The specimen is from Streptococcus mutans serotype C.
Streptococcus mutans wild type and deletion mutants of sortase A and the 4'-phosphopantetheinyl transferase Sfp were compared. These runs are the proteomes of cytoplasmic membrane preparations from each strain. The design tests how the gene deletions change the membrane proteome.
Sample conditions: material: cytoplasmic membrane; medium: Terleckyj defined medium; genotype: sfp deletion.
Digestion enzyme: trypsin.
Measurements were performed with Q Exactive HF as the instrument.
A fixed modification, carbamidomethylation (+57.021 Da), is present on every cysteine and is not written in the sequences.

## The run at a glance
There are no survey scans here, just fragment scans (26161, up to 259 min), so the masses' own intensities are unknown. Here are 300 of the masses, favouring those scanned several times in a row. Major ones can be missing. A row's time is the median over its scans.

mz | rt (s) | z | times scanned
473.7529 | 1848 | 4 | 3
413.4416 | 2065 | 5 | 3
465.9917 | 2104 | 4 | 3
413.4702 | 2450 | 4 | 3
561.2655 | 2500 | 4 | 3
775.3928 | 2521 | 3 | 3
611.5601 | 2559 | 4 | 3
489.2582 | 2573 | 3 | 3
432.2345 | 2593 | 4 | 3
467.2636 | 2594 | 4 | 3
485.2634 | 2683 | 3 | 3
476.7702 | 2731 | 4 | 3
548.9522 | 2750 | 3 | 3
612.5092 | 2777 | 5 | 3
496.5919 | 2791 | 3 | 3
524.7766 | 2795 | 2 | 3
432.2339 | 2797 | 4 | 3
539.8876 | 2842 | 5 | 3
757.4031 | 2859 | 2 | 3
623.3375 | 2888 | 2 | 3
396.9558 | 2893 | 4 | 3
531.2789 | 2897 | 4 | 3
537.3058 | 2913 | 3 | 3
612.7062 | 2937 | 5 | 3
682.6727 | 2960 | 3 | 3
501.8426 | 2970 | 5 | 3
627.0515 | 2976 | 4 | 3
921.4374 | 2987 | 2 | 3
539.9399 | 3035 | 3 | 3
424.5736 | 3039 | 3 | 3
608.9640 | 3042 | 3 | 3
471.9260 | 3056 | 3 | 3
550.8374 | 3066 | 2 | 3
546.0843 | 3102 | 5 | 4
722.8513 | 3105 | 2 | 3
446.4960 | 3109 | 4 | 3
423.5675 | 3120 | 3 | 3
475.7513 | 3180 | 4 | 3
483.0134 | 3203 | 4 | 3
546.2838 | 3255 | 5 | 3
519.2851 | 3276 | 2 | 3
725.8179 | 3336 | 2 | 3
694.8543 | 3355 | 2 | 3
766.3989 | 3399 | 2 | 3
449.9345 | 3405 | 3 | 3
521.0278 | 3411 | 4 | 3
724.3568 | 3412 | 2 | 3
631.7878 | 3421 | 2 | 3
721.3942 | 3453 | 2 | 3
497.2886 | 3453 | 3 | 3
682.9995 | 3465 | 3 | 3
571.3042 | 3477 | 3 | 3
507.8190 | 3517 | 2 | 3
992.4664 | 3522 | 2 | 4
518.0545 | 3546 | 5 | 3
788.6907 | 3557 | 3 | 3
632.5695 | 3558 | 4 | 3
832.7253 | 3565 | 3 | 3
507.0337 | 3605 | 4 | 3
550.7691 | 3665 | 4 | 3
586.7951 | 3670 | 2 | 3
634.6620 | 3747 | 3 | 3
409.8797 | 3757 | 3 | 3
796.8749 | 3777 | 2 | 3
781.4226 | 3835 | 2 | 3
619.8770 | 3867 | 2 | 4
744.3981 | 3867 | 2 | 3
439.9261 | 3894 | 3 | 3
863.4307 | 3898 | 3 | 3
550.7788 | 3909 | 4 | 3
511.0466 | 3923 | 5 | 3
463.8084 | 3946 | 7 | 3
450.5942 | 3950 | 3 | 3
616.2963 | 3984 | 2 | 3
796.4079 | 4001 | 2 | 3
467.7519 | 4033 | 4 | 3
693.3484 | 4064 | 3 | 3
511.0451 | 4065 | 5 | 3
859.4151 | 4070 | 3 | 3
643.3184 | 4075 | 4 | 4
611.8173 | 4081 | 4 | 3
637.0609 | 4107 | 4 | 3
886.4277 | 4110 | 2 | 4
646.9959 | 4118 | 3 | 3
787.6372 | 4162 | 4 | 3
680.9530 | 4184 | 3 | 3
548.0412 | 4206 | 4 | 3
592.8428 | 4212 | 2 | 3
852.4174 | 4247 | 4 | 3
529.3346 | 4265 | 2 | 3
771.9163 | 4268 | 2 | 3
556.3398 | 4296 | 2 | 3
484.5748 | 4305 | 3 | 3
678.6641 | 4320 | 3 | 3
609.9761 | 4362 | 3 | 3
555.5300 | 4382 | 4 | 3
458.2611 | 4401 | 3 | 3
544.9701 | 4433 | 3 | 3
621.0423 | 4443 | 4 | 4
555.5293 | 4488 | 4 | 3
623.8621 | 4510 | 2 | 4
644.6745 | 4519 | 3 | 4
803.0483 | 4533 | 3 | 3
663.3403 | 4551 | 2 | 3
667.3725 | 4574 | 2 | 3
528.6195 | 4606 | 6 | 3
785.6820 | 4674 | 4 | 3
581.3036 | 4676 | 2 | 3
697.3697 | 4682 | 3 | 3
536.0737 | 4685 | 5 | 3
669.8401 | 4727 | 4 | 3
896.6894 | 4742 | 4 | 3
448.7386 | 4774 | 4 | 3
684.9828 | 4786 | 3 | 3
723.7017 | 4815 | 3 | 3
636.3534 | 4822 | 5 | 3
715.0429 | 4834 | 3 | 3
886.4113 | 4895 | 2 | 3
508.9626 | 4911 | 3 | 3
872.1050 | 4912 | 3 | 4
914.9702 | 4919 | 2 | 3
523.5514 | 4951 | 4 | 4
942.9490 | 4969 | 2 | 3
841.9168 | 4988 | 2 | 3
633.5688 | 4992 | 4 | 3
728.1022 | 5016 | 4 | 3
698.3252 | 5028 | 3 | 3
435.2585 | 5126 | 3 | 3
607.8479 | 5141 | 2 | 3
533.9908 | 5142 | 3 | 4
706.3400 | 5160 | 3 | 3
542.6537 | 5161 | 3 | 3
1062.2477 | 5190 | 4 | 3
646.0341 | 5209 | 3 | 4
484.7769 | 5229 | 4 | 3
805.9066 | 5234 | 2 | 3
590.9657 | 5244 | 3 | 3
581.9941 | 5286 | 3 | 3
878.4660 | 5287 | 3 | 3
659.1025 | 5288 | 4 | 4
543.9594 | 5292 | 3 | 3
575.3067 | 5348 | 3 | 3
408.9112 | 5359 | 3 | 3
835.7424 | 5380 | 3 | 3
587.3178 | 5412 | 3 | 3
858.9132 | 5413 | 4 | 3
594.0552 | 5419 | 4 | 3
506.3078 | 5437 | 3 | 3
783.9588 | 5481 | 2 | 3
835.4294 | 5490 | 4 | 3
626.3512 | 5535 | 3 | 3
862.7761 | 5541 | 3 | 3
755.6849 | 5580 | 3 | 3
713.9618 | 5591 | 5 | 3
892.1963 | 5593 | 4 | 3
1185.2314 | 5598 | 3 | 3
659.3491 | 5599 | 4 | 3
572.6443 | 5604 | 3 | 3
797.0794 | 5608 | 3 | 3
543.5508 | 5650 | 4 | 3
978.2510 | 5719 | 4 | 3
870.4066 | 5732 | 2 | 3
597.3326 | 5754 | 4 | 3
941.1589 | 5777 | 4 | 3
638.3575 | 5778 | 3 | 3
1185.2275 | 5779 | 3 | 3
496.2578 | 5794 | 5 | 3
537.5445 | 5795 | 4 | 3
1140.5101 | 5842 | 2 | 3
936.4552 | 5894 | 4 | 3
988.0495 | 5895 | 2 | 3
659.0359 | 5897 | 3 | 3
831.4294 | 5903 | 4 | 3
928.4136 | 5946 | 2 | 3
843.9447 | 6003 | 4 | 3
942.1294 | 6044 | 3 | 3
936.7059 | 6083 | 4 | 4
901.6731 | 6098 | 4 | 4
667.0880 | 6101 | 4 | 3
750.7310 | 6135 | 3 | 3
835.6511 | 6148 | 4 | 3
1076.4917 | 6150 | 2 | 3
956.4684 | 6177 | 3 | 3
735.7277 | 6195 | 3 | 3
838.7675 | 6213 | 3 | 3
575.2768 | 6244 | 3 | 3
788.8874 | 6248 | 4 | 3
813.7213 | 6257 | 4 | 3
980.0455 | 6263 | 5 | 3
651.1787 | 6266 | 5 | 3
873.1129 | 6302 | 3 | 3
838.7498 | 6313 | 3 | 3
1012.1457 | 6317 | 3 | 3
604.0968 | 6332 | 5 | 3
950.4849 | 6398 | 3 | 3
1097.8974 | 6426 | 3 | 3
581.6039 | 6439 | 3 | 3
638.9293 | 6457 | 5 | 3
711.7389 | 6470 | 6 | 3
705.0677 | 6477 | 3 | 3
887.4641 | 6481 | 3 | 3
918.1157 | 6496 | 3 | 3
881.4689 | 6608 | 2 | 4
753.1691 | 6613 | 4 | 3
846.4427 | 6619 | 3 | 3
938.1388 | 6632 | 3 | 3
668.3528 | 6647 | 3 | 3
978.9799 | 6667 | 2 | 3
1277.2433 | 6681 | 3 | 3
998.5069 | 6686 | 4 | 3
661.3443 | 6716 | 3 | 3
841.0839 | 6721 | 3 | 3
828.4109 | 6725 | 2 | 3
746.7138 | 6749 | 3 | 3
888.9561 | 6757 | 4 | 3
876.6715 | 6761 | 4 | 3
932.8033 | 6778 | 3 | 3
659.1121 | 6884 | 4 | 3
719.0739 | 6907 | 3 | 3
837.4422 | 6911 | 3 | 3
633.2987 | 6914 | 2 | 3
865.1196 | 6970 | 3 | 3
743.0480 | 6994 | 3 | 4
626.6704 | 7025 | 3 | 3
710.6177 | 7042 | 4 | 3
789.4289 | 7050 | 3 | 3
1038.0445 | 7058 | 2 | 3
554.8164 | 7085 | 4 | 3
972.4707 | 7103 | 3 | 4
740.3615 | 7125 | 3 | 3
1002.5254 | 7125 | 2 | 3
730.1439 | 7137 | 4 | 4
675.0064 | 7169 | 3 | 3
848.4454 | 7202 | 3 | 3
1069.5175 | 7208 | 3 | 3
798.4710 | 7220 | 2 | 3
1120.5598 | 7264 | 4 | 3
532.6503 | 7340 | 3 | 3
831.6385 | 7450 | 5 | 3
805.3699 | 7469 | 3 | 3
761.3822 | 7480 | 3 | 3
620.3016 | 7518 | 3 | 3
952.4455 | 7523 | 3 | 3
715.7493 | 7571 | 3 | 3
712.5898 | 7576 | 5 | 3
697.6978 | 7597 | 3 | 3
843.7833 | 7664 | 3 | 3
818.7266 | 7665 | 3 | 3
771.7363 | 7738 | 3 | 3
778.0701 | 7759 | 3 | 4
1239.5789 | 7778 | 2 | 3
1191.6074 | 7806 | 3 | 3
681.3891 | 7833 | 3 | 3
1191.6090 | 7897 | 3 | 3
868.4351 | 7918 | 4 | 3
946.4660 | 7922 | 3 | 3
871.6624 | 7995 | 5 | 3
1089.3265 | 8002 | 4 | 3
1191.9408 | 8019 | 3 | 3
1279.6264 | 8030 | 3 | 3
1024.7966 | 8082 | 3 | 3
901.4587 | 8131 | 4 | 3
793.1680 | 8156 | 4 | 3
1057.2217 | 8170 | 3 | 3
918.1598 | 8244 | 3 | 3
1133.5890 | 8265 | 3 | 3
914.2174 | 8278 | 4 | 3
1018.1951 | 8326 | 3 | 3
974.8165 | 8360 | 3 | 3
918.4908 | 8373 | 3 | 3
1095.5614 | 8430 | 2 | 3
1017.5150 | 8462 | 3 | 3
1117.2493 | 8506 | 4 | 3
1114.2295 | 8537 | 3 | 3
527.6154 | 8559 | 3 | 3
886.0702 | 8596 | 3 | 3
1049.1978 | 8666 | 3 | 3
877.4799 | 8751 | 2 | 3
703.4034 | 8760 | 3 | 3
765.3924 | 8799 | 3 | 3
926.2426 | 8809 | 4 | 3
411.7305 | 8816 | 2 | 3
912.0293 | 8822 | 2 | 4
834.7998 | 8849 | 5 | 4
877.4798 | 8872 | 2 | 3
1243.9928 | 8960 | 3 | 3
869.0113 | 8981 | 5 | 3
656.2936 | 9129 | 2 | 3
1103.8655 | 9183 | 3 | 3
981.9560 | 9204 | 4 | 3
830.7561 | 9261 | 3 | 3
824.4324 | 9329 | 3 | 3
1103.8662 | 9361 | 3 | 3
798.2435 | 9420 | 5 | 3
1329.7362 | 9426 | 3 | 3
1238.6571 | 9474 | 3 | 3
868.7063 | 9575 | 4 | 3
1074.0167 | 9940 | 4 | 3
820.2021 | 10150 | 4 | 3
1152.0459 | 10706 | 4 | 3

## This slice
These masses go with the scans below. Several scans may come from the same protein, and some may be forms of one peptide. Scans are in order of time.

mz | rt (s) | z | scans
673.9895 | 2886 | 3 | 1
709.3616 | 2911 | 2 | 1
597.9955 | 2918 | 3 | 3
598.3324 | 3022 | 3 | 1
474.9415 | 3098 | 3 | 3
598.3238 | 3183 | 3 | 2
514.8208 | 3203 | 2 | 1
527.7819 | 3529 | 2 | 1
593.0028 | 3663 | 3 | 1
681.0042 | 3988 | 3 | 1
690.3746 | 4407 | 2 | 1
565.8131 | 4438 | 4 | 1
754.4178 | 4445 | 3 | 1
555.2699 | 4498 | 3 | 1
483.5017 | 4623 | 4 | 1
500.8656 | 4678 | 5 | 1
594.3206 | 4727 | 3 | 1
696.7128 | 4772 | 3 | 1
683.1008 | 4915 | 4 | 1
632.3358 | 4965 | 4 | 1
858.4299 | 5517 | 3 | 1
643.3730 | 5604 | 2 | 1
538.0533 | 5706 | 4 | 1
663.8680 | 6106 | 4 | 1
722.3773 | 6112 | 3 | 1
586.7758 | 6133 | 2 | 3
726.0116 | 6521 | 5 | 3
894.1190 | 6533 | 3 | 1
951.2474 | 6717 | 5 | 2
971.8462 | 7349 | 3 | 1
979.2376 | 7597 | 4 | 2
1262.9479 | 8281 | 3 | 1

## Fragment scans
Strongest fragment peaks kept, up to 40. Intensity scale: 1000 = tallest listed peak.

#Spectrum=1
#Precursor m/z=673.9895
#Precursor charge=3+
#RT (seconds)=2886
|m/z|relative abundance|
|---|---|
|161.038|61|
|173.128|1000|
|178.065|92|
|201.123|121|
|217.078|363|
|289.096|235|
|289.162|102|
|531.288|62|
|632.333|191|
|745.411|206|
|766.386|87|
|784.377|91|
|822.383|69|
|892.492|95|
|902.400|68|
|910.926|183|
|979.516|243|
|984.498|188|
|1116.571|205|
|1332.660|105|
Fragment matches: 289.162: y2 +NR; 531.288: y4 +LE; 632.333: y5 +T; 745.411: y6 +L; 892.492: y7 +F; 979.516: y8 +S; 1116.571: y9 +H; 1332.660: y11 +SE; 766.386: y13++ +AQ; 201.123: b2 +TV; 173.128: a2; 289.096: int(CQ)
Matches:
1. TVCQAQSEHSFLTLENR [99%]
From: Acyl-CoA thioesterase (IGS65_004130, A0AAX1K4R8)

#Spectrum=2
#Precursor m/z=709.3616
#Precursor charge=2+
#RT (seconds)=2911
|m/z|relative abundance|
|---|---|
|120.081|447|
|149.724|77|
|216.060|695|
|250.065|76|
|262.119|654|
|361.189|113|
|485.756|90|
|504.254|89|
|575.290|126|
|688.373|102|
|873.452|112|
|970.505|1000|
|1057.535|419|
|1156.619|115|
Fragment matches: 504.254: y5; 575.290: y6 +A; 688.373: y7 +L; 873.452: y9 +GQ; 970.505: y10 +P; 485.756: y10++; 1057.535: y11 +S; 262.119: b2 +FN; 361.189: b3 +V; 120.081: imm(F)
Matches:
1. FNVSPGQLASGNAR [99%]
From: CDP-diglyceride synthetase (SMU_1593c, Q8DT06)

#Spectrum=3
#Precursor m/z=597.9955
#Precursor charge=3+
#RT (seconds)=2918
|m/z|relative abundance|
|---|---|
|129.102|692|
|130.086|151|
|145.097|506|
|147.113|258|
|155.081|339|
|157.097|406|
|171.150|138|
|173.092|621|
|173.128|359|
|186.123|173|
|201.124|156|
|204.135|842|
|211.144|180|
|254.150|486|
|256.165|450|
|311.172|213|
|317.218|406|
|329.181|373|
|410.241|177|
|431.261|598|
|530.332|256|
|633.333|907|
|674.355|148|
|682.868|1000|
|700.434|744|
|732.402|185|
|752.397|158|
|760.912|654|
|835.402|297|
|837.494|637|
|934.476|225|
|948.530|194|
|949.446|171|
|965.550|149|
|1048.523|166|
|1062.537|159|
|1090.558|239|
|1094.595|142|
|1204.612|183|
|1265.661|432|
Fragment matches: 147.113: y1 +K; 204.135: y2 +G; 317.218: y3 +L; 431.261: y4 +N; 530.332: y5 +V; 700.434: y7 +GL; 837.494: y8 +H; 965.550: y9 +Q; 1094.595: y10 +E; 1265.661: y12 +GN; 633.333: y12++; 682.868: y13++ +V; 732.402: y14++ +V; 760.912: y15++ +G; 173.092: b2 +AT; 329.181: b4 +VG; 129.102: y1-H2O; 130.086: y1-NH3; 186.123: y2-H2O; 948.530: y9-NH3; 674.355: y13-NH3++; 752.397: y15-NH3++; 155.081: b2-H2O; 254.150: b3-H2O; 311.172: b4-H2O; 410.241: b5-H2O; 145.097: a2; 157.097: int(VG); 173.128: int(TV-CO); 201.124: int(TV); 256.165: int(VGV)
Matches:
1. ATVGVVGNEQHGLVNLGK [99%]
From: Large ribosomal subunit protein uL2 (rplB, A0AAX1K108)

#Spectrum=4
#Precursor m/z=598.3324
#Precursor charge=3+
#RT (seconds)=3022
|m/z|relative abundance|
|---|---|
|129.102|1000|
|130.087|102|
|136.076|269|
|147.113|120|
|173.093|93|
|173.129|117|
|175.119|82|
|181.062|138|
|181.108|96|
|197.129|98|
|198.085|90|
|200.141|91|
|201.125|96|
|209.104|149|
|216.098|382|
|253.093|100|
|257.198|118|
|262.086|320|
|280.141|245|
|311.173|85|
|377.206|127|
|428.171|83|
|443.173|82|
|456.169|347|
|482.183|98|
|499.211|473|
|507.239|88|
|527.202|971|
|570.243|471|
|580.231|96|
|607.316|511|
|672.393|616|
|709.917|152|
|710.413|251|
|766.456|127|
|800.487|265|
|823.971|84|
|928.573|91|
Fragment matches: 147.113: y1 +K; 377.206: y3 +TE; 672.393: y6 +PVV; 800.487: y7 +K; 709.917: y12++; 766.456: y13++ +L; 262.086: b2 +M[Oxidation]N; 129.102: y1-H2O; 130.087: y1-NH3; 198.085: b2-CH4SO; 311.173: b3-CH4SO; 136.076: imm(Y); 710.413: y12++ iso1
Matches:
1. M[Oxidation]NLYDVIKKPVVTEK [99%]
From: Large ribosomal subunit protein uL23 (rplW, A0AAX1K133)

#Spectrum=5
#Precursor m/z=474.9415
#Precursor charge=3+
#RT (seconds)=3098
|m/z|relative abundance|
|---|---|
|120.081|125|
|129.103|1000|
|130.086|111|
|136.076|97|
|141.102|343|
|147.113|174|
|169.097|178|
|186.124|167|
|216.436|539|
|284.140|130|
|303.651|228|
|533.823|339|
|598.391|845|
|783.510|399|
Fragment matches: 147.113: y1 +K; 598.391: y6; 783.510: y8 +GK; 533.823: y10++ +PW; 169.097: b2 +AP; 129.103: y1-H2O; 130.086: y1-NH3; 141.102: a2; 186.124: int(GK); 284.140: int(PW)
Matches:
1. APSTPWGKPALGLK [90%]
From: Large ribosomal subunit protein uL2 (rplB, A0AAX1K108)

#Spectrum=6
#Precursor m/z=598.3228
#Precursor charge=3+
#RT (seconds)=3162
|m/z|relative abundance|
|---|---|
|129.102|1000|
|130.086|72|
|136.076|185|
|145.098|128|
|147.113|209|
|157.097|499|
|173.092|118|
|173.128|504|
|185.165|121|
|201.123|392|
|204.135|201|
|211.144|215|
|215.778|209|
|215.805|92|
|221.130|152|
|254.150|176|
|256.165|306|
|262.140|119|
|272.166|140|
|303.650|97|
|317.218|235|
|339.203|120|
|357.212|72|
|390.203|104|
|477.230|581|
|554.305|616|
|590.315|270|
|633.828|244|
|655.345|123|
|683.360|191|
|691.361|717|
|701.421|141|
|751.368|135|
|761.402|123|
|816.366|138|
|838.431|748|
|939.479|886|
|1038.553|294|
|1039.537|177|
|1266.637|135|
Against scan 3, the neutral mass is about 0.98 Da heavier. Shared peaks include scan 3's b2, y1, y2 and y3. Moved by the same mass, divided by the ion's charge: that scan's y7 to 701.421, y12 to 1266.637, y12++ to 633.828, y13++ to 683.360, y15++ to 761.402.
Fragment matches: 147.113: y1 +K; 204.135: y2 +G; 317.218: y3 +L; 701.421: y7; 1266.637: y12; 633.828: y12++; 683.360: y13++ +V; 761.402: y15++ +GV; 173.092: b2 +AT; 272.166: b3 +V; 129.102: y1-H2O; 130.086: y1-NH3; 254.150: b3-H2O; 145.098: a2
Matches:
1. ATVGVVGNEQHGLVN[Deamidated]LGK [85%]
From: Large ribosomal subunit protein uL2 (rplB, A0AAX1K108)

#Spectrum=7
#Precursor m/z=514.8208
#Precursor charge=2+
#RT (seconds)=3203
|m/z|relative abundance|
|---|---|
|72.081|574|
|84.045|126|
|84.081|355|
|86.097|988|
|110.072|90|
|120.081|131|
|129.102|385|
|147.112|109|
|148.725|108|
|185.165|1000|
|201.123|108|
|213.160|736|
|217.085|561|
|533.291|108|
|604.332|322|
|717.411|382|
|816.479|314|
Fragment matches: 147.112: y1 +K; 533.291: y5; 604.332: y6 +A; 717.411: y7 +L; 816.479: y8 +V; 213.160: b2 +VL; 129.102: y1-H2O; 201.123: y2-NH3; 185.165: a2; 72.081: imm(V); 84.081: imm(K-NH3); 86.097: imm(L/I)
Matches:
1. VLVLASDIAK [99%]
From: Hydroxymethylglutaryl-CoA synthase (IGS65_003480, A0AAX1K430)

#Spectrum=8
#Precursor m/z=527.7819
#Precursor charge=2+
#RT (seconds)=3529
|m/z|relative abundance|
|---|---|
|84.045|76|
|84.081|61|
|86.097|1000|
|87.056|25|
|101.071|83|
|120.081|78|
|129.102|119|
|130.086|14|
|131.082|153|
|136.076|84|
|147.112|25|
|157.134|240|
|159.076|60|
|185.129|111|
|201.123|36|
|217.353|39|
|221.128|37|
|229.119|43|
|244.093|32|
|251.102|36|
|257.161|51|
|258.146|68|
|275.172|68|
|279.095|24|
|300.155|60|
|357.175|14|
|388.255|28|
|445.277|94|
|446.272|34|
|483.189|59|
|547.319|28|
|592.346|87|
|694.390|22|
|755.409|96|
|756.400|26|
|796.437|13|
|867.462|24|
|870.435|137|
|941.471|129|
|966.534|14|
Fragment matches: 147.112: y1 +K; 275.172: y2 +Q; 388.255: y3 +L; 445.277: y4 +G; 592.346: y5 +F; 755.409: y6 +Y; 870.435: y7 +D; 941.471: y8 +A; 185.129: b2 +IA; 300.155: b3 +D; 129.102: y1-H2O; 130.086: y1-NH3; 257.161: y2-H2O; 258.146: y2-NH3; 157.134: a2; 251.102: int(DY-CO); 279.095: int(DY); 483.189: int(DYFG); 84.045: imm(Q-NH3); 84.081: imm(K-NH3); 86.097: imm(L/I); 101.071: imm(Q); 120.081: imm(F); 136.076: imm(Y)
Matches:
1. IADYFGLQK [99%]
From: Transcriptional regulator (A0A0H5BB73)

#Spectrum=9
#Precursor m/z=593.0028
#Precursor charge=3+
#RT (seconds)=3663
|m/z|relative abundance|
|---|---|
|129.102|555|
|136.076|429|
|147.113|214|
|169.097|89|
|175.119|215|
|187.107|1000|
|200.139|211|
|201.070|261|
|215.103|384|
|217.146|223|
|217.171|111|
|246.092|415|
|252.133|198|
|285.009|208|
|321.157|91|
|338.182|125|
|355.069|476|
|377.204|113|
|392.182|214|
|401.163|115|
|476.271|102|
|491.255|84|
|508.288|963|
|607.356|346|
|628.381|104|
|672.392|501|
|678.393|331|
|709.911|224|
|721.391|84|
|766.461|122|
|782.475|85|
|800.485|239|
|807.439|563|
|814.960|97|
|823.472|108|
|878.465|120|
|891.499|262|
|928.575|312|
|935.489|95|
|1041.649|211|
Compared with scan 4, this peptide measures about 15.99 Da lighter. Shared peaks include that scan's y1, y3, y6, y7, y12++ and y13++. Shifted by that mass: that scan's b2 to 246.092.
Fragment matches: 147.113: y1 +K; 377.204: y3 +TE; 476.271: y4 +V; 672.392: y6 +PV; 800.485: y7 +K; 928.575: y8 +K; 1041.649: y9 +I; 628.381: y11++ +DV; 709.911: y12++ +Y; 766.461: y13++ +L; 823.472: y14++ +N; 246.092: b2 +MN; 129.102: y1-H2O; 782.475: y7-H2O; 814.960: y14-NH3++; 807.439: b14-NH3++; 392.182: int(LYD); 136.076: imm(Y)
Matches:
1. MNLYDVIKKPVVTEK [99%]
From: Large ribosomal subunit protein uL23 (rplW, A0AAX1K133)
Another precursor seems to contribute: DVEGVNNNGAEAVGLYR/3 at m/z 592.95, with 175.119: y1; 215.103: b2; 338.182: y2; 401.163: b4; 508.288: y4; 607.356: y5; 678.393: y6; 878.465: y8; 935.489: y9

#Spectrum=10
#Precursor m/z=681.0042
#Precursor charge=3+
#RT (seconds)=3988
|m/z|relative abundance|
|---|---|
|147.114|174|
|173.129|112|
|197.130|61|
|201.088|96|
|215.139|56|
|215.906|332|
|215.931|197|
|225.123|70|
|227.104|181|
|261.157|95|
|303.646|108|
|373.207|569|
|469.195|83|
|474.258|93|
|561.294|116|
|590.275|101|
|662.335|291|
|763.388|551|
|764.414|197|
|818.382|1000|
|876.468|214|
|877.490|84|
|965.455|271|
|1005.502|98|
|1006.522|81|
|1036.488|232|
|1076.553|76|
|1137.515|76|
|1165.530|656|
Fragment matches: 147.114: y1 +K; 373.207: y3 +PE; 474.258: y4 +T; 561.294: y5 +S; 662.335: y6 +T; 763.388: y7 +T; 876.468: y8 +I; 1005.502: y9 +E; 1076.553: y10 +A; 590.275: b5; 818.382: b7 +LD; 965.455: b8 +F; 1036.488: b9 +A; 1165.530: b10 +E; 197.130: int(IT-H2O); 201.088: int(AE); 215.139: int(IT); 227.104: int(PE)
Matches:
1. RNMTSLDFAEITTSTPEK [99%]
From: Large ribosomal subunit protein uL2 (rplB, A0AAX1K108)

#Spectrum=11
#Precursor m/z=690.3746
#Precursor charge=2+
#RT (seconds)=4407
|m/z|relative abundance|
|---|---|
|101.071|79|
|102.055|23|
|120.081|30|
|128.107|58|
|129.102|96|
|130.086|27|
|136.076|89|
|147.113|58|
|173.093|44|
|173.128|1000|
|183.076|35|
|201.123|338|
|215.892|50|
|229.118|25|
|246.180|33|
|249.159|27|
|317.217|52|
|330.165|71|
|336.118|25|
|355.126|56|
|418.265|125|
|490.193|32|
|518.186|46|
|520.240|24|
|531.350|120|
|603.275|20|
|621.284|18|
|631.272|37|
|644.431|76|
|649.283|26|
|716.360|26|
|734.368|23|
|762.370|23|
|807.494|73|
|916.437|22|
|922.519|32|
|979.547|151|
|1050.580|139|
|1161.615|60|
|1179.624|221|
Fragment matches: 147.113: y1 +K; 246.180: y2 +V; 317.217: y3 +A; 418.265: y4 +T; 531.350: y5 +L; 644.431: y6 +L; 807.494: y7 +Y; 922.519: y8 +D; 979.547: y9 +G; 1050.580: y10 +A; 1179.624: y11 +E; 201.123: b2 +TV; 330.165: b3 +E; 129.102: y1-H2O; 130.086: y1-NH3; 1161.615: y11-H2O; 173.128: a2; 173.093: int(TA); 229.118: int(VE); 336.118: int(GDY); 102.055: imm(E); 136.076: imm(Y)
Matches:
1. TVEAGDYLLTAVK [99%]
From: PTS system sucrose-specific EIIBCA component (IGS65_003325, A0AAX1K4S7)

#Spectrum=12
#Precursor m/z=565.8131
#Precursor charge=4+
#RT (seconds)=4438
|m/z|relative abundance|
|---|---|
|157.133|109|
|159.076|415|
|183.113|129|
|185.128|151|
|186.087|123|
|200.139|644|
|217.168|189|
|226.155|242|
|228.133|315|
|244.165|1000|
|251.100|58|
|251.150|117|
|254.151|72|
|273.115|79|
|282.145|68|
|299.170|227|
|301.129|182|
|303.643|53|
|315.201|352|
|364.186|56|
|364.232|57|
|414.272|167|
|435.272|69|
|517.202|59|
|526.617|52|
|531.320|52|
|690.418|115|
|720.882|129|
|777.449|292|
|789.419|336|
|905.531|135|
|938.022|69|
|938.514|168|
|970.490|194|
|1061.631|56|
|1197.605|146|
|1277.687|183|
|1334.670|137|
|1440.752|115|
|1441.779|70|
Fragment matches: 244.165: y2 +PK; 315.201: y3 +A; 414.272: y4 +V; 690.418: y6 +YI; 777.449: y7 +S; 905.531: y8 +K; 1061.631: y10 +GV; 531.320: y10++; 1277.687: y12 +TD; 1440.752: y13 +Y; 720.882: y13++; 789.419: y14++ +H; 526.617: y14+++; 938.022: y17++ +ALI; 159.076: b2 +SA; 273.115: b3 +N; 226.155: y2-H2O; 157.133: int(IA-CO); 185.128: int(IA); 186.087: int(AN); 200.139: int(NI-CO); 228.133: int(NI); 251.100: int(SY); 251.150: int(IH); 299.170: int(ANI); 301.129: int(HY); 364.186: int(SYI); 364.232: int(LIH); 435.272: int(ALIH); 517.202: int(HYTD)
Matches:
1. SANIALIHYTDGVKSYIVAPK [99%]
From: Large ribosomal subunit protein uL2 (rplB, A0AAX1K108)

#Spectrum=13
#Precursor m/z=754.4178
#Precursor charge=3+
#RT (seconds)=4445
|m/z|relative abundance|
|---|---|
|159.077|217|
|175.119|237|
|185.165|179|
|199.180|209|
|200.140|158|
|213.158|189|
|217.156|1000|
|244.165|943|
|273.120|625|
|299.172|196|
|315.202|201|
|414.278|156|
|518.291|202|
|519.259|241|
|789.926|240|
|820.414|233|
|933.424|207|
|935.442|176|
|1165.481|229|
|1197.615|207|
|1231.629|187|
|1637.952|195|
Fragment matches: 244.165: y2 +PK; 315.202: y3 +A; 414.278: y4 +V; 159.077: b2 +SA; 273.120: b3 +N; 299.172: int(ANI)
Matches:
1. SANIALIHYTDGVKSYIVAPK as its M+1 isotope [90%]
From: Large ribosomal subunit protein uL2 (rplB, A0AAX1K108)

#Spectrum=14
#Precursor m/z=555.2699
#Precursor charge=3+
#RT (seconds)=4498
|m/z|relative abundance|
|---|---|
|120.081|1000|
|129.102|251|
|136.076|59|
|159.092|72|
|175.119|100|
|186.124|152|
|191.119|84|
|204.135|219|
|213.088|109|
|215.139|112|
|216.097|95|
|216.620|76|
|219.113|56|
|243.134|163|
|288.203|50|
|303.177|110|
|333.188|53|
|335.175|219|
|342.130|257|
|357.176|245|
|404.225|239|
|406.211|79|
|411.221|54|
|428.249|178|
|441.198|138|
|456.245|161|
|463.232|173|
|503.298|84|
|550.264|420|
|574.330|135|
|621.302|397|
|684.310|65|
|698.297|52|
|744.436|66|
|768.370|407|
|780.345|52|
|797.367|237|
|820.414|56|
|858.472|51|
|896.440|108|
Fragment matches: 204.135: y2 +GK; 335.175: y3 +M; 406.211: y4 +A; 463.232: y5 +G; 550.264: y6 +S; 621.302: y7 +A; 768.370: y8 +F; 243.134: b2 +LE; 357.176: b3 +N; 456.245: b4 +V; 797.367: b7 +PDE; 896.440: b8 +V; 129.102: y1-H2O; 186.124: y2-H2O; 780.345: b7-NH3; 215.139: a2; 428.249: a4; 191.119: int(FA-CO); 213.088: int(PD); 216.097: int(ASG); 219.113: int(FA); 342.130: int(PDE); 441.198: int(VPDE); 120.081: imm(F)
Matches:
1. LENVPDEVFASGAMGK [99%]
From: PTS system sucrose-specific EIIBCA component (IGS65_003325, A0AAX1K4S7)
Another precursor seems to contribute: NSKGEWFLFDHNGIAVTGAR/4 at m/z 555.53, with 175.119: y1; 303.177: y3; 404.225: y4; 574.330: y6; 744.436: y8

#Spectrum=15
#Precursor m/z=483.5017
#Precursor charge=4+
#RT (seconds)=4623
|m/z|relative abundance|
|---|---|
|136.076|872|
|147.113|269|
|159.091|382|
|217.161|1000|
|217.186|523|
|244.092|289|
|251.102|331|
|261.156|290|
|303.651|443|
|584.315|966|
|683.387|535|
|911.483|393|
Fragment matches: 147.113: y1 +K; 261.156: y3 +GG; 584.315: y6 +SHV; 683.387: y7 +V; 911.483: y9 +DI; 244.092: int(QD); 136.076: imm(Y)
Matches:
1. AKDYTELAQDIVSHVGGK [90%]
From: PTS system sucrose-specific EIIBCA component (IGS65_003325, A0AAX1K4S7)

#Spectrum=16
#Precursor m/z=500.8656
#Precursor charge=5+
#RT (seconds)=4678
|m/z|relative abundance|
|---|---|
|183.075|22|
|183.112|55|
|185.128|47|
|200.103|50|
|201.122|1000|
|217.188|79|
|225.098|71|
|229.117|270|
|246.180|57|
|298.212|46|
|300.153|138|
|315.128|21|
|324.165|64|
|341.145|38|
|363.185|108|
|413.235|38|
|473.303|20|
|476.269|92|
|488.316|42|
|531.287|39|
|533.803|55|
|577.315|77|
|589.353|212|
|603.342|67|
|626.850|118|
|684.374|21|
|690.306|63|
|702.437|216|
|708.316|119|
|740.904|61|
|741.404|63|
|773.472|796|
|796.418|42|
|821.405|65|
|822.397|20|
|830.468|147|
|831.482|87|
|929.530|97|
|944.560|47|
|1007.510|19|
Fragment matches: 246.180: y2 +VK; 473.303: y4 +NI; 830.468: y8; 929.530: y9 +V; 533.803: y10++ +H; 577.315: y11++ +S; 626.850: y12++ +V; 740.904: y14++ +DI; 708.316: b6; 821.405: b7 +L; 796.418: y15-NH3++; 183.112: b2-NH3; 690.306: b6-H2O; 315.128: int(AQD); 324.165: int(VSH); 741.404: y14++ iso1
Matches:
1. AKDYTELAQDIVSHVGGKDNIVK [90%]
From: PTS system sucrose-specific EIIBCA component (IGS65_003325, A0AAX1K4S7)
Another precursor seems to contribute: DIALLLSEK/2 at m/z 501.30, with 229.117: b2; 300.153: b3; 363.185: y3; 413.235: b4; 476.269: y4; 589.353: y5; 702.437: y6; 773.472: y7

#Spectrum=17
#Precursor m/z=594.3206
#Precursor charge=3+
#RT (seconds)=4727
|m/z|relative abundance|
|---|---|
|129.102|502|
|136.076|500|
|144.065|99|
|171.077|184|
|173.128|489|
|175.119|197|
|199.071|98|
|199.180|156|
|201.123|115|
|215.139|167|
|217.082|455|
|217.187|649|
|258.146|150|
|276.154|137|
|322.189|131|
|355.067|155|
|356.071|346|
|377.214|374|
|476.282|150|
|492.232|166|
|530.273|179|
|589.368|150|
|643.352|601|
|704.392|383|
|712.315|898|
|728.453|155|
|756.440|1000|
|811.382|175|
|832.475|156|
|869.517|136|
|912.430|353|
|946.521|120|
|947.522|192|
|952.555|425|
Fragment matches: 276.154: y2 +EK; 492.232: y4 +TD; 712.315: y6 +GY; 811.382: y7 +V; 912.430: y8 +T; 530.273: b4; 643.352: b5 +L; 756.440: b6 +L; 869.517: b7 +I; 129.102: y1-H2O; 258.146: y2-H2O; 952.555: b8-H2O; 173.128: int(TV-CO); 199.071: int(TD-H2O); 201.123: int(TV); 215.139: int(IT); 217.082: int(TD); 136.076: imm(Y)
Matches:
1. FRPELLITVGYTDEK [99%]
From: Nitroreductase family protein (IGS65_002115, A0AAX1K3F2)

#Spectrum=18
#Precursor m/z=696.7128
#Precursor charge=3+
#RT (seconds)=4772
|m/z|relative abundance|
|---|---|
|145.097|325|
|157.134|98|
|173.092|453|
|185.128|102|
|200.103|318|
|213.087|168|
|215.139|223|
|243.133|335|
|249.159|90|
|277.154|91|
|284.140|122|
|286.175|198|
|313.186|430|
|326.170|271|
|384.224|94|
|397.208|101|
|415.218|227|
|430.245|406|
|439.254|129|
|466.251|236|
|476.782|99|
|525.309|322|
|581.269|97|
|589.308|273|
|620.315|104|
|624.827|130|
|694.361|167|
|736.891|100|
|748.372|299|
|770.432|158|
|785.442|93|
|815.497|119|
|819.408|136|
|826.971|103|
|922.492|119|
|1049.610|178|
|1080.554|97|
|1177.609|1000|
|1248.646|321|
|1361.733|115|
Fragment matches: 430.245: y3 +PWK; 922.492: y7; 1080.554: y9 +SA; 1177.609: y10 +P; 589.308: y10++; 1248.646: y11 +A; 624.827: y11++; 1361.733: y12 +L; 173.092: b2 +TA; 286.175: b3 +I; 415.218: b4 +E; 736.891: y13-NH3++; 397.208: b4-H2O; 145.097: a2; 157.134: int(AI-CO); 185.128: int(AI); 200.103: int(AQ); 215.139: int(IE-CO); 243.133: int(IE); 284.140: int(PW); 313.186: int(IAQ); 384.224: int(AQLA); 620.315: int(PSAHNI)
Matches:
1. TAIEIAQLAPSAHNIQPWK [99%]
From: Nitroreductase family protein (IGS65_002115, A0AAX1K3F2)

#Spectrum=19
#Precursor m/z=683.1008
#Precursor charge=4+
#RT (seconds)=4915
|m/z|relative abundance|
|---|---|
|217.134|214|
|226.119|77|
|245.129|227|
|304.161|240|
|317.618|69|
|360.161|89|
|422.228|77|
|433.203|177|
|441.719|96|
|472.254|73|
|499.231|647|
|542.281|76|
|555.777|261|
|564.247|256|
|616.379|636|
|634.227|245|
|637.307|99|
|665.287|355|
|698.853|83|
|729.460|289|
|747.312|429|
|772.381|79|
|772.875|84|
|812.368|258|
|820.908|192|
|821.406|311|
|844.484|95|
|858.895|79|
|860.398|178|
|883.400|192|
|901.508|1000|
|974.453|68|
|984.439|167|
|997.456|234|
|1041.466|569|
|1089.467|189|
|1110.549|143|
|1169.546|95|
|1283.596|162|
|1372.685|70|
Fragment matches: 616.379: y6; 729.460: y7 +I; 844.484: y8 +D; 901.508: y9 +G; 422.228: b4; 441.719: b8++; 997.456: b9 +D; 499.231: b9++; 1110.549: b10 +I; 555.777: b10++; 637.307: b11++ +Y; 1372.685: b12 +V; 772.875: b14++ +DG; 433.203: b8-NH3++
Matches:
1. RAGHFNAQDIYVDGNGIGDIGTAVLR [90%]
From: Ribonuclease J (rnj, A0AAX1K145)
Another precursor seems to contribute: M[Oxidation]YAHDILNDPFLNKGTAFTMEER/4 at m/z 683.07, with 304.161: y2; 564.247: y4; 634.227: b5; 665.287: y5; 747.312: b6; 860.398: b7; 883.400: y7; 984.439: y8; 1041.466: y9; 1089.467: b9; 1283.596: y11

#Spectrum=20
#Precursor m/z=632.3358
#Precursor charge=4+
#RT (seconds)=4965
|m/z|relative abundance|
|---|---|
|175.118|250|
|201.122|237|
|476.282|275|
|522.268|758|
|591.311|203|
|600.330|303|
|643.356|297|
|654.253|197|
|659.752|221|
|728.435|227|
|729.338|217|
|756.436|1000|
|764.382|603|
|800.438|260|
Fragment matches: 175.118: y1 +R; 522.268: y4 +PSY; 764.382: y6 +IE; 729.338: y12++; 201.122: b3++ +FRP; 643.356: b5 +EL; 756.436: b6 +L
Matches:
1. FRPELLITVGYTDEKIEPSYR [90%]
From: Nitroreductase family protein (IGS65_002115, A0AAX1K3F2)

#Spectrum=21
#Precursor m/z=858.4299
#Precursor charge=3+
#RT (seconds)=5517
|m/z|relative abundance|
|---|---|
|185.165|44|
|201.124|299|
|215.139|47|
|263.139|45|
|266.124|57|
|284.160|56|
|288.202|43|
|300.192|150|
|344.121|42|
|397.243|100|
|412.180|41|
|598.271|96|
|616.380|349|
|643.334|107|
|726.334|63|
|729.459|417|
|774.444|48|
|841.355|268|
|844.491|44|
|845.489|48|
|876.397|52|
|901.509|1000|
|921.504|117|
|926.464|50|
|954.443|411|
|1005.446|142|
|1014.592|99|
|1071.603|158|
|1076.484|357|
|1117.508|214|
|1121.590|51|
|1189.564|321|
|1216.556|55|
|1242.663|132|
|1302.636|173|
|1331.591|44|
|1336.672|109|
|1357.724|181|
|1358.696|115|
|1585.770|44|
Relative to scan 19, this peptide measures about 156.11 Da lighter. Shared peaks include scan 19's y6, y7, y8 and y9. Moved by the same mass: that scan's b4 to 266.124 (b3 here), b9 to 841.355 (b8 here), b10 to 954.443 (b9 here), b12 to 1216.556 (b11 here).
Fragment matches: 288.202: y2 +LR; 616.380: y6; 729.459: y7 +I; 844.491: y8 +D; 901.509: y9 +G; 1014.592: y10 +I; 1071.603: y11 +G; 1242.663: y13 +GN; 1357.724: y14 +D; 266.124: b3 +AGH; 598.271: b6 +FNA; 726.334: b7 +Q; 841.355: b8 +D; 954.443: b9 +I; 1117.508: b10 +Y; 1216.556: b11 +V; 1331.591: b12 +D; 412.180: b8-H2O++; 263.139: int(YV); 344.121: int(DGNG)
Matches:
1. AGHFNAQDIYVDGNGIGDIGTAVLR [99%]
From: Ribonuclease J (rnj, A0AAX1K145)

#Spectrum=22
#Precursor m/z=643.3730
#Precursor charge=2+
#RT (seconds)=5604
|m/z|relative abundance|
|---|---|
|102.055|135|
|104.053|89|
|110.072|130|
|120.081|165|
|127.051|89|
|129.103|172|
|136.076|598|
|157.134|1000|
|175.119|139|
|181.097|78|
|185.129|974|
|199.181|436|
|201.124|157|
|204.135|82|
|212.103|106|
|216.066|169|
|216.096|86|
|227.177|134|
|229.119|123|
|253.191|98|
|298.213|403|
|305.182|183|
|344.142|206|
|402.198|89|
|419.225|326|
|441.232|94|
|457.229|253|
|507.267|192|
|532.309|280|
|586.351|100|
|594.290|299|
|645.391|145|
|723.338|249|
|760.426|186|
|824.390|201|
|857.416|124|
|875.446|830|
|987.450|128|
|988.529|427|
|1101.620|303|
Fragment matches: 204.135: y2 +GK; 305.182: y3 +T; 419.225: y4 +N; 532.309: y5 +L; 645.391: y6 +I; 760.426: y7 +D; 875.446: y8 +D; 988.529: y9 +I; 1101.620: y10 +L; 185.129: b2 +AI; 298.213: b3 +L; 129.103: y1-H2O; 402.198: y4-NH3; 157.134: a2; 199.181: int(IL-CO); 201.124: int(ID-CO); 216.096: int(NT); 227.177: int(IL); 229.119: int(ID); 344.142: int(IDD); 457.229: int(LIDD)
Matches:
1. AILIDDILNTGK [99%]
From: Putative ribose-phosphate pyrophosphokinase 2 (prs2, Q8DU94)
Another precursor seems to contribute: GNPTLEVEVYTESGAFGR/3 at m/z 642.64, with 175.119: y1; 507.267: y5; 723.338: y7; 824.390: y8; 987.450: y9

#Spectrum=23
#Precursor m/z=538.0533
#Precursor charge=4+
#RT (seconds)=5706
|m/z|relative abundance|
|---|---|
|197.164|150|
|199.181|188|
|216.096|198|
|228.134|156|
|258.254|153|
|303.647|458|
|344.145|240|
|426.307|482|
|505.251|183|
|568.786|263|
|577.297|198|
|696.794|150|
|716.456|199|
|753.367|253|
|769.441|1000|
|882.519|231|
Fragment matches: 505.251: y5; 753.367: y7 +TF; 577.297: y11++; 426.307: b4; 769.441: b7 +IDD; 882.519: b8 +I; 568.786: y11-NH3++; 216.096: int(NT); 228.134: int(LN); 344.145: int(IDD)
Matches:
1. KAILIDDILNTGKTFAESAK as its M+1 isotope [90%]
From: Putative ribose-phosphate pyrophosphokinase 2 (prs2, Q8DU94)

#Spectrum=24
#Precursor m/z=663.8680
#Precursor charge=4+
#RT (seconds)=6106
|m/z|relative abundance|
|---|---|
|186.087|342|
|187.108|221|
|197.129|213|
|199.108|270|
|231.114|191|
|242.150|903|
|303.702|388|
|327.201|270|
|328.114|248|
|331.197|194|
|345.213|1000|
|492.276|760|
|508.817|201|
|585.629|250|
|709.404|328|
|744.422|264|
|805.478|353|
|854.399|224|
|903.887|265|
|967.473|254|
Fragment matches: 345.213: y3 +PTK; 492.276: y4 +F; 805.478: y7 +TLV; 744.422: y14++; 242.150: b3 +GIA; 854.399: b9; 967.473: b10 +I; 327.201: y3-H2O; 199.108: int(PT); 328.114: int(DPD)
Matches:
1. GIAIDPDDGIVVAPTKGEVTLVFPTK [90%]
From: PTS system sucrose-specific EIIBCA component (IGS65_003325, A0AAX1K4S7)

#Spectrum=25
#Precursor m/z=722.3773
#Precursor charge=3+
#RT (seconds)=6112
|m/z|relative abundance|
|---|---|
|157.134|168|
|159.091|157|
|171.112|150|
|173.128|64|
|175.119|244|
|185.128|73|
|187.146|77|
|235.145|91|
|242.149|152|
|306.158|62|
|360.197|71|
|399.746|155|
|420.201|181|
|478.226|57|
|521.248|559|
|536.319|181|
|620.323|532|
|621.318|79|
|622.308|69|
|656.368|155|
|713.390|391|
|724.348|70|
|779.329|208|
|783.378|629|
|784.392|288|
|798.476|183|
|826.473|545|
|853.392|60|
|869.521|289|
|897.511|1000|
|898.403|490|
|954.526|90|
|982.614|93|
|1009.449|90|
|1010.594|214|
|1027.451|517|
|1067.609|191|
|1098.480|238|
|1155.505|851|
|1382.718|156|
Fragment matches: 175.119: y1 +R; 306.158: y2 +M; 420.201: y3 +N; 521.248: y4 +T; 620.323: y5 +V; 783.378: y6 +Y; 898.403: y7 +D; 1027.451: y8 +E; 1098.480: y9 +A; 1155.505: y10 +G; 656.368: b6; 713.390: b7 +G; 826.473: b8 +I; 897.511: b9 +A; 1010.594: b10 +L; 1067.609: b11 +G; 1382.718: b14 +AED; 798.476: a8; 869.521: a9; 157.134: int(IA-CO); 171.112: int(IG); 185.128: int(IA); 242.149: int(GIA); 478.226: int(YVTN)
Matches:
1. ASDRLIGIALGAEDYVTNMR [90%]
From: Citrate lyase subunit beta (citE, A0AAX1K3W3)

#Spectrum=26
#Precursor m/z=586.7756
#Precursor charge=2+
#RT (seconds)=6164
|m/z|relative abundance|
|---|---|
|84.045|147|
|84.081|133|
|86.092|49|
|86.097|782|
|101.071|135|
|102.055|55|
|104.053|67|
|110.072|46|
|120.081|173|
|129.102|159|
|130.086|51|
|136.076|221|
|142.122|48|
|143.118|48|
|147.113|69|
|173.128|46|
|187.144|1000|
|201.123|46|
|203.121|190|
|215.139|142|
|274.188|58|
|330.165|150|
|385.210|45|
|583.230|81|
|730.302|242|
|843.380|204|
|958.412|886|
Fragment matches: 583.230: y6; 730.302: y7 +F; 843.380: y8 +L; 958.412: y9 +D; 215.139: b2 +TI; 330.165: b3 +D; 187.144: a2; 84.045: imm(E-H2O); 86.097: imm(L/I); 102.055: imm(E); 120.081: imm(F)
Matches:
1. TIDLFAAAEAE with a sodium ion in place of a proton (+21.982 Da); the site is not settled [40%]
From: Large ribosomal subunit protein uL23 (rplW, A0AAX1K133), if the peptide is right

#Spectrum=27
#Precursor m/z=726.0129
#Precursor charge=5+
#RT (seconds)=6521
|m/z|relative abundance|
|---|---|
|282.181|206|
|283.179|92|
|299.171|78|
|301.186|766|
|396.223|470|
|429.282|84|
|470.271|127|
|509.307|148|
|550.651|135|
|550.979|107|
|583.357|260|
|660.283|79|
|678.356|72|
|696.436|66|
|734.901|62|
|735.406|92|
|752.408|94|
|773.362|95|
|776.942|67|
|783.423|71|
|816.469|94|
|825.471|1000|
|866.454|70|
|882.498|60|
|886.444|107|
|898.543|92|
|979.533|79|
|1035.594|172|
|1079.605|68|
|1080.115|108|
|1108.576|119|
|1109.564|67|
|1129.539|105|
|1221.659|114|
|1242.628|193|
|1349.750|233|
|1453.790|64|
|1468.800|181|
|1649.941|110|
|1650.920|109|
Fragment matches: 301.186: y3 +PGK; 429.282: y4 +K; 898.543: y8; 1035.594: y9 +H; 1453.790: y13; 776.942: y14++ +V; 1649.941: y15 +P; 825.471: y15++; 550.651: y15+++; 1079.605: y20++; 773.362: b8; 886.444: b9 +I; 678.356: b14++; 1468.800: b15 +L; 734.901: b15++; 783.423: b16++ +P; 816.469: y15-H2O++; 282.181: int(ALP); 299.171: int(NAL); 396.223: int(NALP); 509.307: int(PLANI); 735.406: b15++ iso1; 1080.115: y20++ iso1
Matches:
1. IISGSEADIKVGNALPLANIPVGTFIHNIELKPGK [90%]
From: Large ribosomal subunit protein uL2 (rplB, A0AAX1K108)

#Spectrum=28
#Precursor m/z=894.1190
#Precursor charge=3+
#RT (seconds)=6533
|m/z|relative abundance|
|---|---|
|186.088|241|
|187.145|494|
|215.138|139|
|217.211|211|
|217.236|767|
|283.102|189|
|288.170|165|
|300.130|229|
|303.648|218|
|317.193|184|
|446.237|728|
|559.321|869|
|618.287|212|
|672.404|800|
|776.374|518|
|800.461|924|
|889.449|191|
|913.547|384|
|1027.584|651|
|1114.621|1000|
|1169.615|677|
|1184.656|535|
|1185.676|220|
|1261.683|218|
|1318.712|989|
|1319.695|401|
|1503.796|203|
Fragment matches: 317.193: y3 +AAR; 446.237: y4 +E; 559.321: y5 +L; 672.404: y6 +I; 800.461: y7 +Q; 913.547: y8 +L; 1027.584: y9 +N; 1114.621: y10 +S; 1261.683: y11 +F; 1318.712: y12 +G; 186.088: b2 +QG; 300.130: b3 +N; 283.102: b3-NH3; 618.287: int(PSTAFN)
Matches:
1. QGNPSTAFNLGSSTGFSNLQILEAAR [90%]
From: UDP-glucose 4-epimerase (galE, P96995)

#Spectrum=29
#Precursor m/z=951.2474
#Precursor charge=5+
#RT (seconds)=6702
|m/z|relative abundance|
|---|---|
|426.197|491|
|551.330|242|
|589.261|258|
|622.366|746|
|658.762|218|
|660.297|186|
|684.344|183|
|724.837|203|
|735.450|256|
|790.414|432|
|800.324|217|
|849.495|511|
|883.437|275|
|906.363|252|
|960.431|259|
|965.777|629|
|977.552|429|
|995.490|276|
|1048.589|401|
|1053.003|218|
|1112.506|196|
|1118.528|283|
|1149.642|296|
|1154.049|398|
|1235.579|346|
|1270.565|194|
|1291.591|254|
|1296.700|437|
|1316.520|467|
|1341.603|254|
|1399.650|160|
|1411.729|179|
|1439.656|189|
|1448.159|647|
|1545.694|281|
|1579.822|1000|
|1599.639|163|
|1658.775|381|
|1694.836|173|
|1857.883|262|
Fragment matches: no assignments
Matches: none found

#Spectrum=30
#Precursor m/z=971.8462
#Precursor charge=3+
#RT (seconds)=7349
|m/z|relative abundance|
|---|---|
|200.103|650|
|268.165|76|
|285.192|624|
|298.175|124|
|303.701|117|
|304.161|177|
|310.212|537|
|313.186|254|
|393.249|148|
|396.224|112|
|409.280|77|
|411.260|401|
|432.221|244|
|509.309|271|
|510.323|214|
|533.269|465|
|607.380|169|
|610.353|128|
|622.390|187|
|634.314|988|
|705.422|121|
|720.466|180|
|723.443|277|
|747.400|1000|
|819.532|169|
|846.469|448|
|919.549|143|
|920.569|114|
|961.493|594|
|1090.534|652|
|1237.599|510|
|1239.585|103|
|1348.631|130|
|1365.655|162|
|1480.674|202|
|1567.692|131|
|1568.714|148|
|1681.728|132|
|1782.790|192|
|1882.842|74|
Fragment matches: 304.161: y2 +ER; 432.221: y3 +Q; 533.269: y4 +T; 634.314: y5 +T; 747.400: y6 +L; 846.469: y7 +V; 961.493: y8 +D; 1090.534: y9 +E; 1237.599: y10 +F; 1365.655: y11 +Q; 1480.674: y12 +D; 1782.790: y15 +TNS; 200.103: b3 +AAG; 313.186: b4 +L; 509.309: b6 +PV; 622.390: b7 +I; 723.443: b8 +T; 919.549: b10 +PV; 1348.631: y11-NH3; 705.422: b8-H2O; 285.192: a4; 268.165: int(GLP); 298.175: int(TPV); 310.212: int(LPV); 409.280: int(PVIV); 411.260: int(PVIT); 607.380: int(PVITPV)
Matches:
1. AAGLPVITPVIVTNSDQFEDVLTTQER [99%]
From: PTS system sucrose-specific EIIBCA component (IGS65_003325, A0AAX1K4S7)

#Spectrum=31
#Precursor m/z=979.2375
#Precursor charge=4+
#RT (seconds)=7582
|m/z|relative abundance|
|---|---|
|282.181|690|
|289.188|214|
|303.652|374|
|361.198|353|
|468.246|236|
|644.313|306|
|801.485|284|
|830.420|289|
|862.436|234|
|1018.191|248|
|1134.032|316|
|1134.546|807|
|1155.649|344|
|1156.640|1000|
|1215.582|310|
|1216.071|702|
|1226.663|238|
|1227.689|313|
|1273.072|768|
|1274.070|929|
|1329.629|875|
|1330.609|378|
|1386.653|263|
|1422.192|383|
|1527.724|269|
Fragment matches: 801.485: y8; 1134.032: y21++; 1215.582: y22++ +Y; 1273.072: y23++ +D; 1329.629: y24++ +I; 1018.191: y28+++; 862.436: b8; 282.181: int(API)
Matches:
1. SLAQYLDAPIAIIDYAQDDDSSREEGYIIGEVAGKK [60%]
From: Putative ribose-phosphate pyrophosphokinase 2 (prs2, Q8DU94), if the peptide is right

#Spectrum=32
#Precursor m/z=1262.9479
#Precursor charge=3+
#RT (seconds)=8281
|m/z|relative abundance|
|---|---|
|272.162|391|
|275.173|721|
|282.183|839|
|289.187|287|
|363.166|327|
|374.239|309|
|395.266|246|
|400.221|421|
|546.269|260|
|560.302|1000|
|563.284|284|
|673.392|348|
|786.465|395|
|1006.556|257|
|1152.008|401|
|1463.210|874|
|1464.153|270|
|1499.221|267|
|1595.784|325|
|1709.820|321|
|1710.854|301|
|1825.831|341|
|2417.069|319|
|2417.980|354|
Fragment matches: 275.173: y3 +AGK; 374.239: y4 +V; 560.302: y6 +GE; 673.392: y7 +I; 786.465: y8 +I; 1006.556: y10 +GY; 1709.820: y16; 1152.008: y21++; 1463.210: y27++; 272.162: b3 +SLA; 400.221: b4 +Q; 563.284: b5 +Y; 282.183: int(API); 363.166: int(AQY); 395.266: int(PIAI)
Matches:
1. SLAQYLDAPIAIIDYAQ[Deamidated]DDDSSREEGYIIGEVAGK [25%]
From: Putative ribose-phosphate pyrophosphokinase 2 (prs2, Q8DU94), if the peptide is right

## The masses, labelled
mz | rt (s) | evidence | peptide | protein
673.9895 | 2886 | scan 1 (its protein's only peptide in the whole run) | TVCQAQSEHSFLTLENR | Acyl-CoA thioesterase (A0AAX1K4R8) (rests on one peptide)
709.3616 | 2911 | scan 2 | FNVSPGQLASGNAR | CDP-diglyceride synthetase (Q8DT06)
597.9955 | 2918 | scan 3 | ATVGVVGNEQHGLVNLGK | rplB
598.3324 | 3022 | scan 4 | M[Oxidation]NLYDVIKKPVVTEK | rplW
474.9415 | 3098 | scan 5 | APSTPWGKPALGLK | rplB
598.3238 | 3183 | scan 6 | ATVGVVGNEQHGLVN[Deamidated]LGK | rplB
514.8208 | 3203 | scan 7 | VLVLASDIAK | Hydroxymethylglutaryl-CoA synthase (A0AAX1K430)
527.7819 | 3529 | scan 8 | IADYFGLQK | Transcriptional regulator (A0A0H5BB73)
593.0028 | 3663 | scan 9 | MNLYDVIKKPVVTEK | rplW
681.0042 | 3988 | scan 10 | RNMTSLDFAEITTSTPEK | rplB
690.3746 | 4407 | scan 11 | TVEAGDYLLTAVK | PTS system sucrose-specific EIIBCA component (A0AAX1K4S7)
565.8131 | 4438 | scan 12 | SANIALIHYTDGVKSYIVAPK | rplB
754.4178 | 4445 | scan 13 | SANIALIHYTDGVKSYIVAPK as its M+1 isotope | rplB
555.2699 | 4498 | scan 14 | LENVPDEVFASGAMGK | PTS system sucrose-specific EIIBCA component (A0AAX1K4S7)
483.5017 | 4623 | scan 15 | AKDYTELAQDIVSHVGGK | PTS system sucrose-specific EIIBCA component (A0AAX1K4S7)
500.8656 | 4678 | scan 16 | AKDYTELAQDIVSHVGGKDNIVK | PTS system sucrose-specific EIIBCA component (A0AAX1K4S7)
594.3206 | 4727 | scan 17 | FRPELLITVGYTDEK | Nitroreductase family protein (A0AAX1K3F2)
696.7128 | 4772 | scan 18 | TAIEIAQLAPSAHNIQPWK | Nitroreductase family protein (A0AAX1K3F2)
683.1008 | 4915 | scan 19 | RAGHFNAQDIYVDGNGIGDIGTAVLR | rnj
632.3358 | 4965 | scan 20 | FRPELLITVGYTDEKIEPSYR | Nitroreductase family protein (A0AAX1K3F2)
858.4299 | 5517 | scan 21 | AGHFNAQDIYVDGNGIGDIGTAVLR | rnj
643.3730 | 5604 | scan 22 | AILIDDILNTGK | prs2
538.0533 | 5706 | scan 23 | KAILIDDILNTGKTFAESAK as its M+1 isotope | prs2
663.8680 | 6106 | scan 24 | GIAIDPDDGIVVAPTKGEVTLVFPTK | PTS system sucrose-specific EIIBCA component (A0AAX1K4S7)
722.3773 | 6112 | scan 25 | ASDRLIGIALGAEDYVTNMR | citE
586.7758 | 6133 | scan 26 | TIDLFAAAEAE, carrying a sodium ion in place of a proton (+21.982 Da) at an undetermined site (only a guess) | rplW, if the peptide is right
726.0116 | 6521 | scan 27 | IISGSEADIKVGNALPLANIPVGTFIHNIELKPGK | rplB
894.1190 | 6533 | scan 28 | QGNPSTAFNLGSSTGFSNLQILEAAR | galE
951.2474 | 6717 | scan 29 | no label | -
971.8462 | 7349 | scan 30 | AAGLPVITPVIVTNSDQFEDVLTTQER | PTS system sucrose-specific EIIBCA component (A0AAX1K4S7)
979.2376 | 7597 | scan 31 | SLAQYLDAPIAIIDYAQDDDSSREEGYIIGEVAGKK (uncertain) | prs2, if the peptide is right
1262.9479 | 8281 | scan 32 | SLAQYLDAPIAIIDYAQ[Deamidated]DDDSSREEGYIIGEVAGK (only a guess) | prs2, if the peptide is right

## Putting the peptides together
- Scans 3, 5, 6, 10, 12, 13 and 27: 5 peptides of Large ribosomal subunit protein uL2 (rplB, A0AAX1K108). These scans cover residues 14-31, 88-108, 116-150, 190-207 and 245-258 of its 277 residues.
- Scans 11, 14, 15, 16, 24 and 30: 6 peptides of PTS system sucrose-specific EIIBCA component (IGS65_003325, A0AAX1K4S7). These scans cover residues 2-24, 509-550 and 605-644 of its 644 residues.
- Scans 17, 18 and 20: 3 peptides of Nitroreductase family protein (IGS65_002115, A0AAX1K3F2). These scans cover residues 28-46 and 170-190 of its 200 residues.
- Scans 19 and 21: 2 peptides of Ribonuclease J (rnj, A0AAX1K145). These scans cover residues 433-458 of its 560 residues.
- Scans 22 and 23: 2 peptides of Putative ribose-phosphate pyrophosphokinase 2 (prs2, Q8DU94). These scans cover residues 221-240 of its 326 residues. Scans 31 and 32 may belong here too.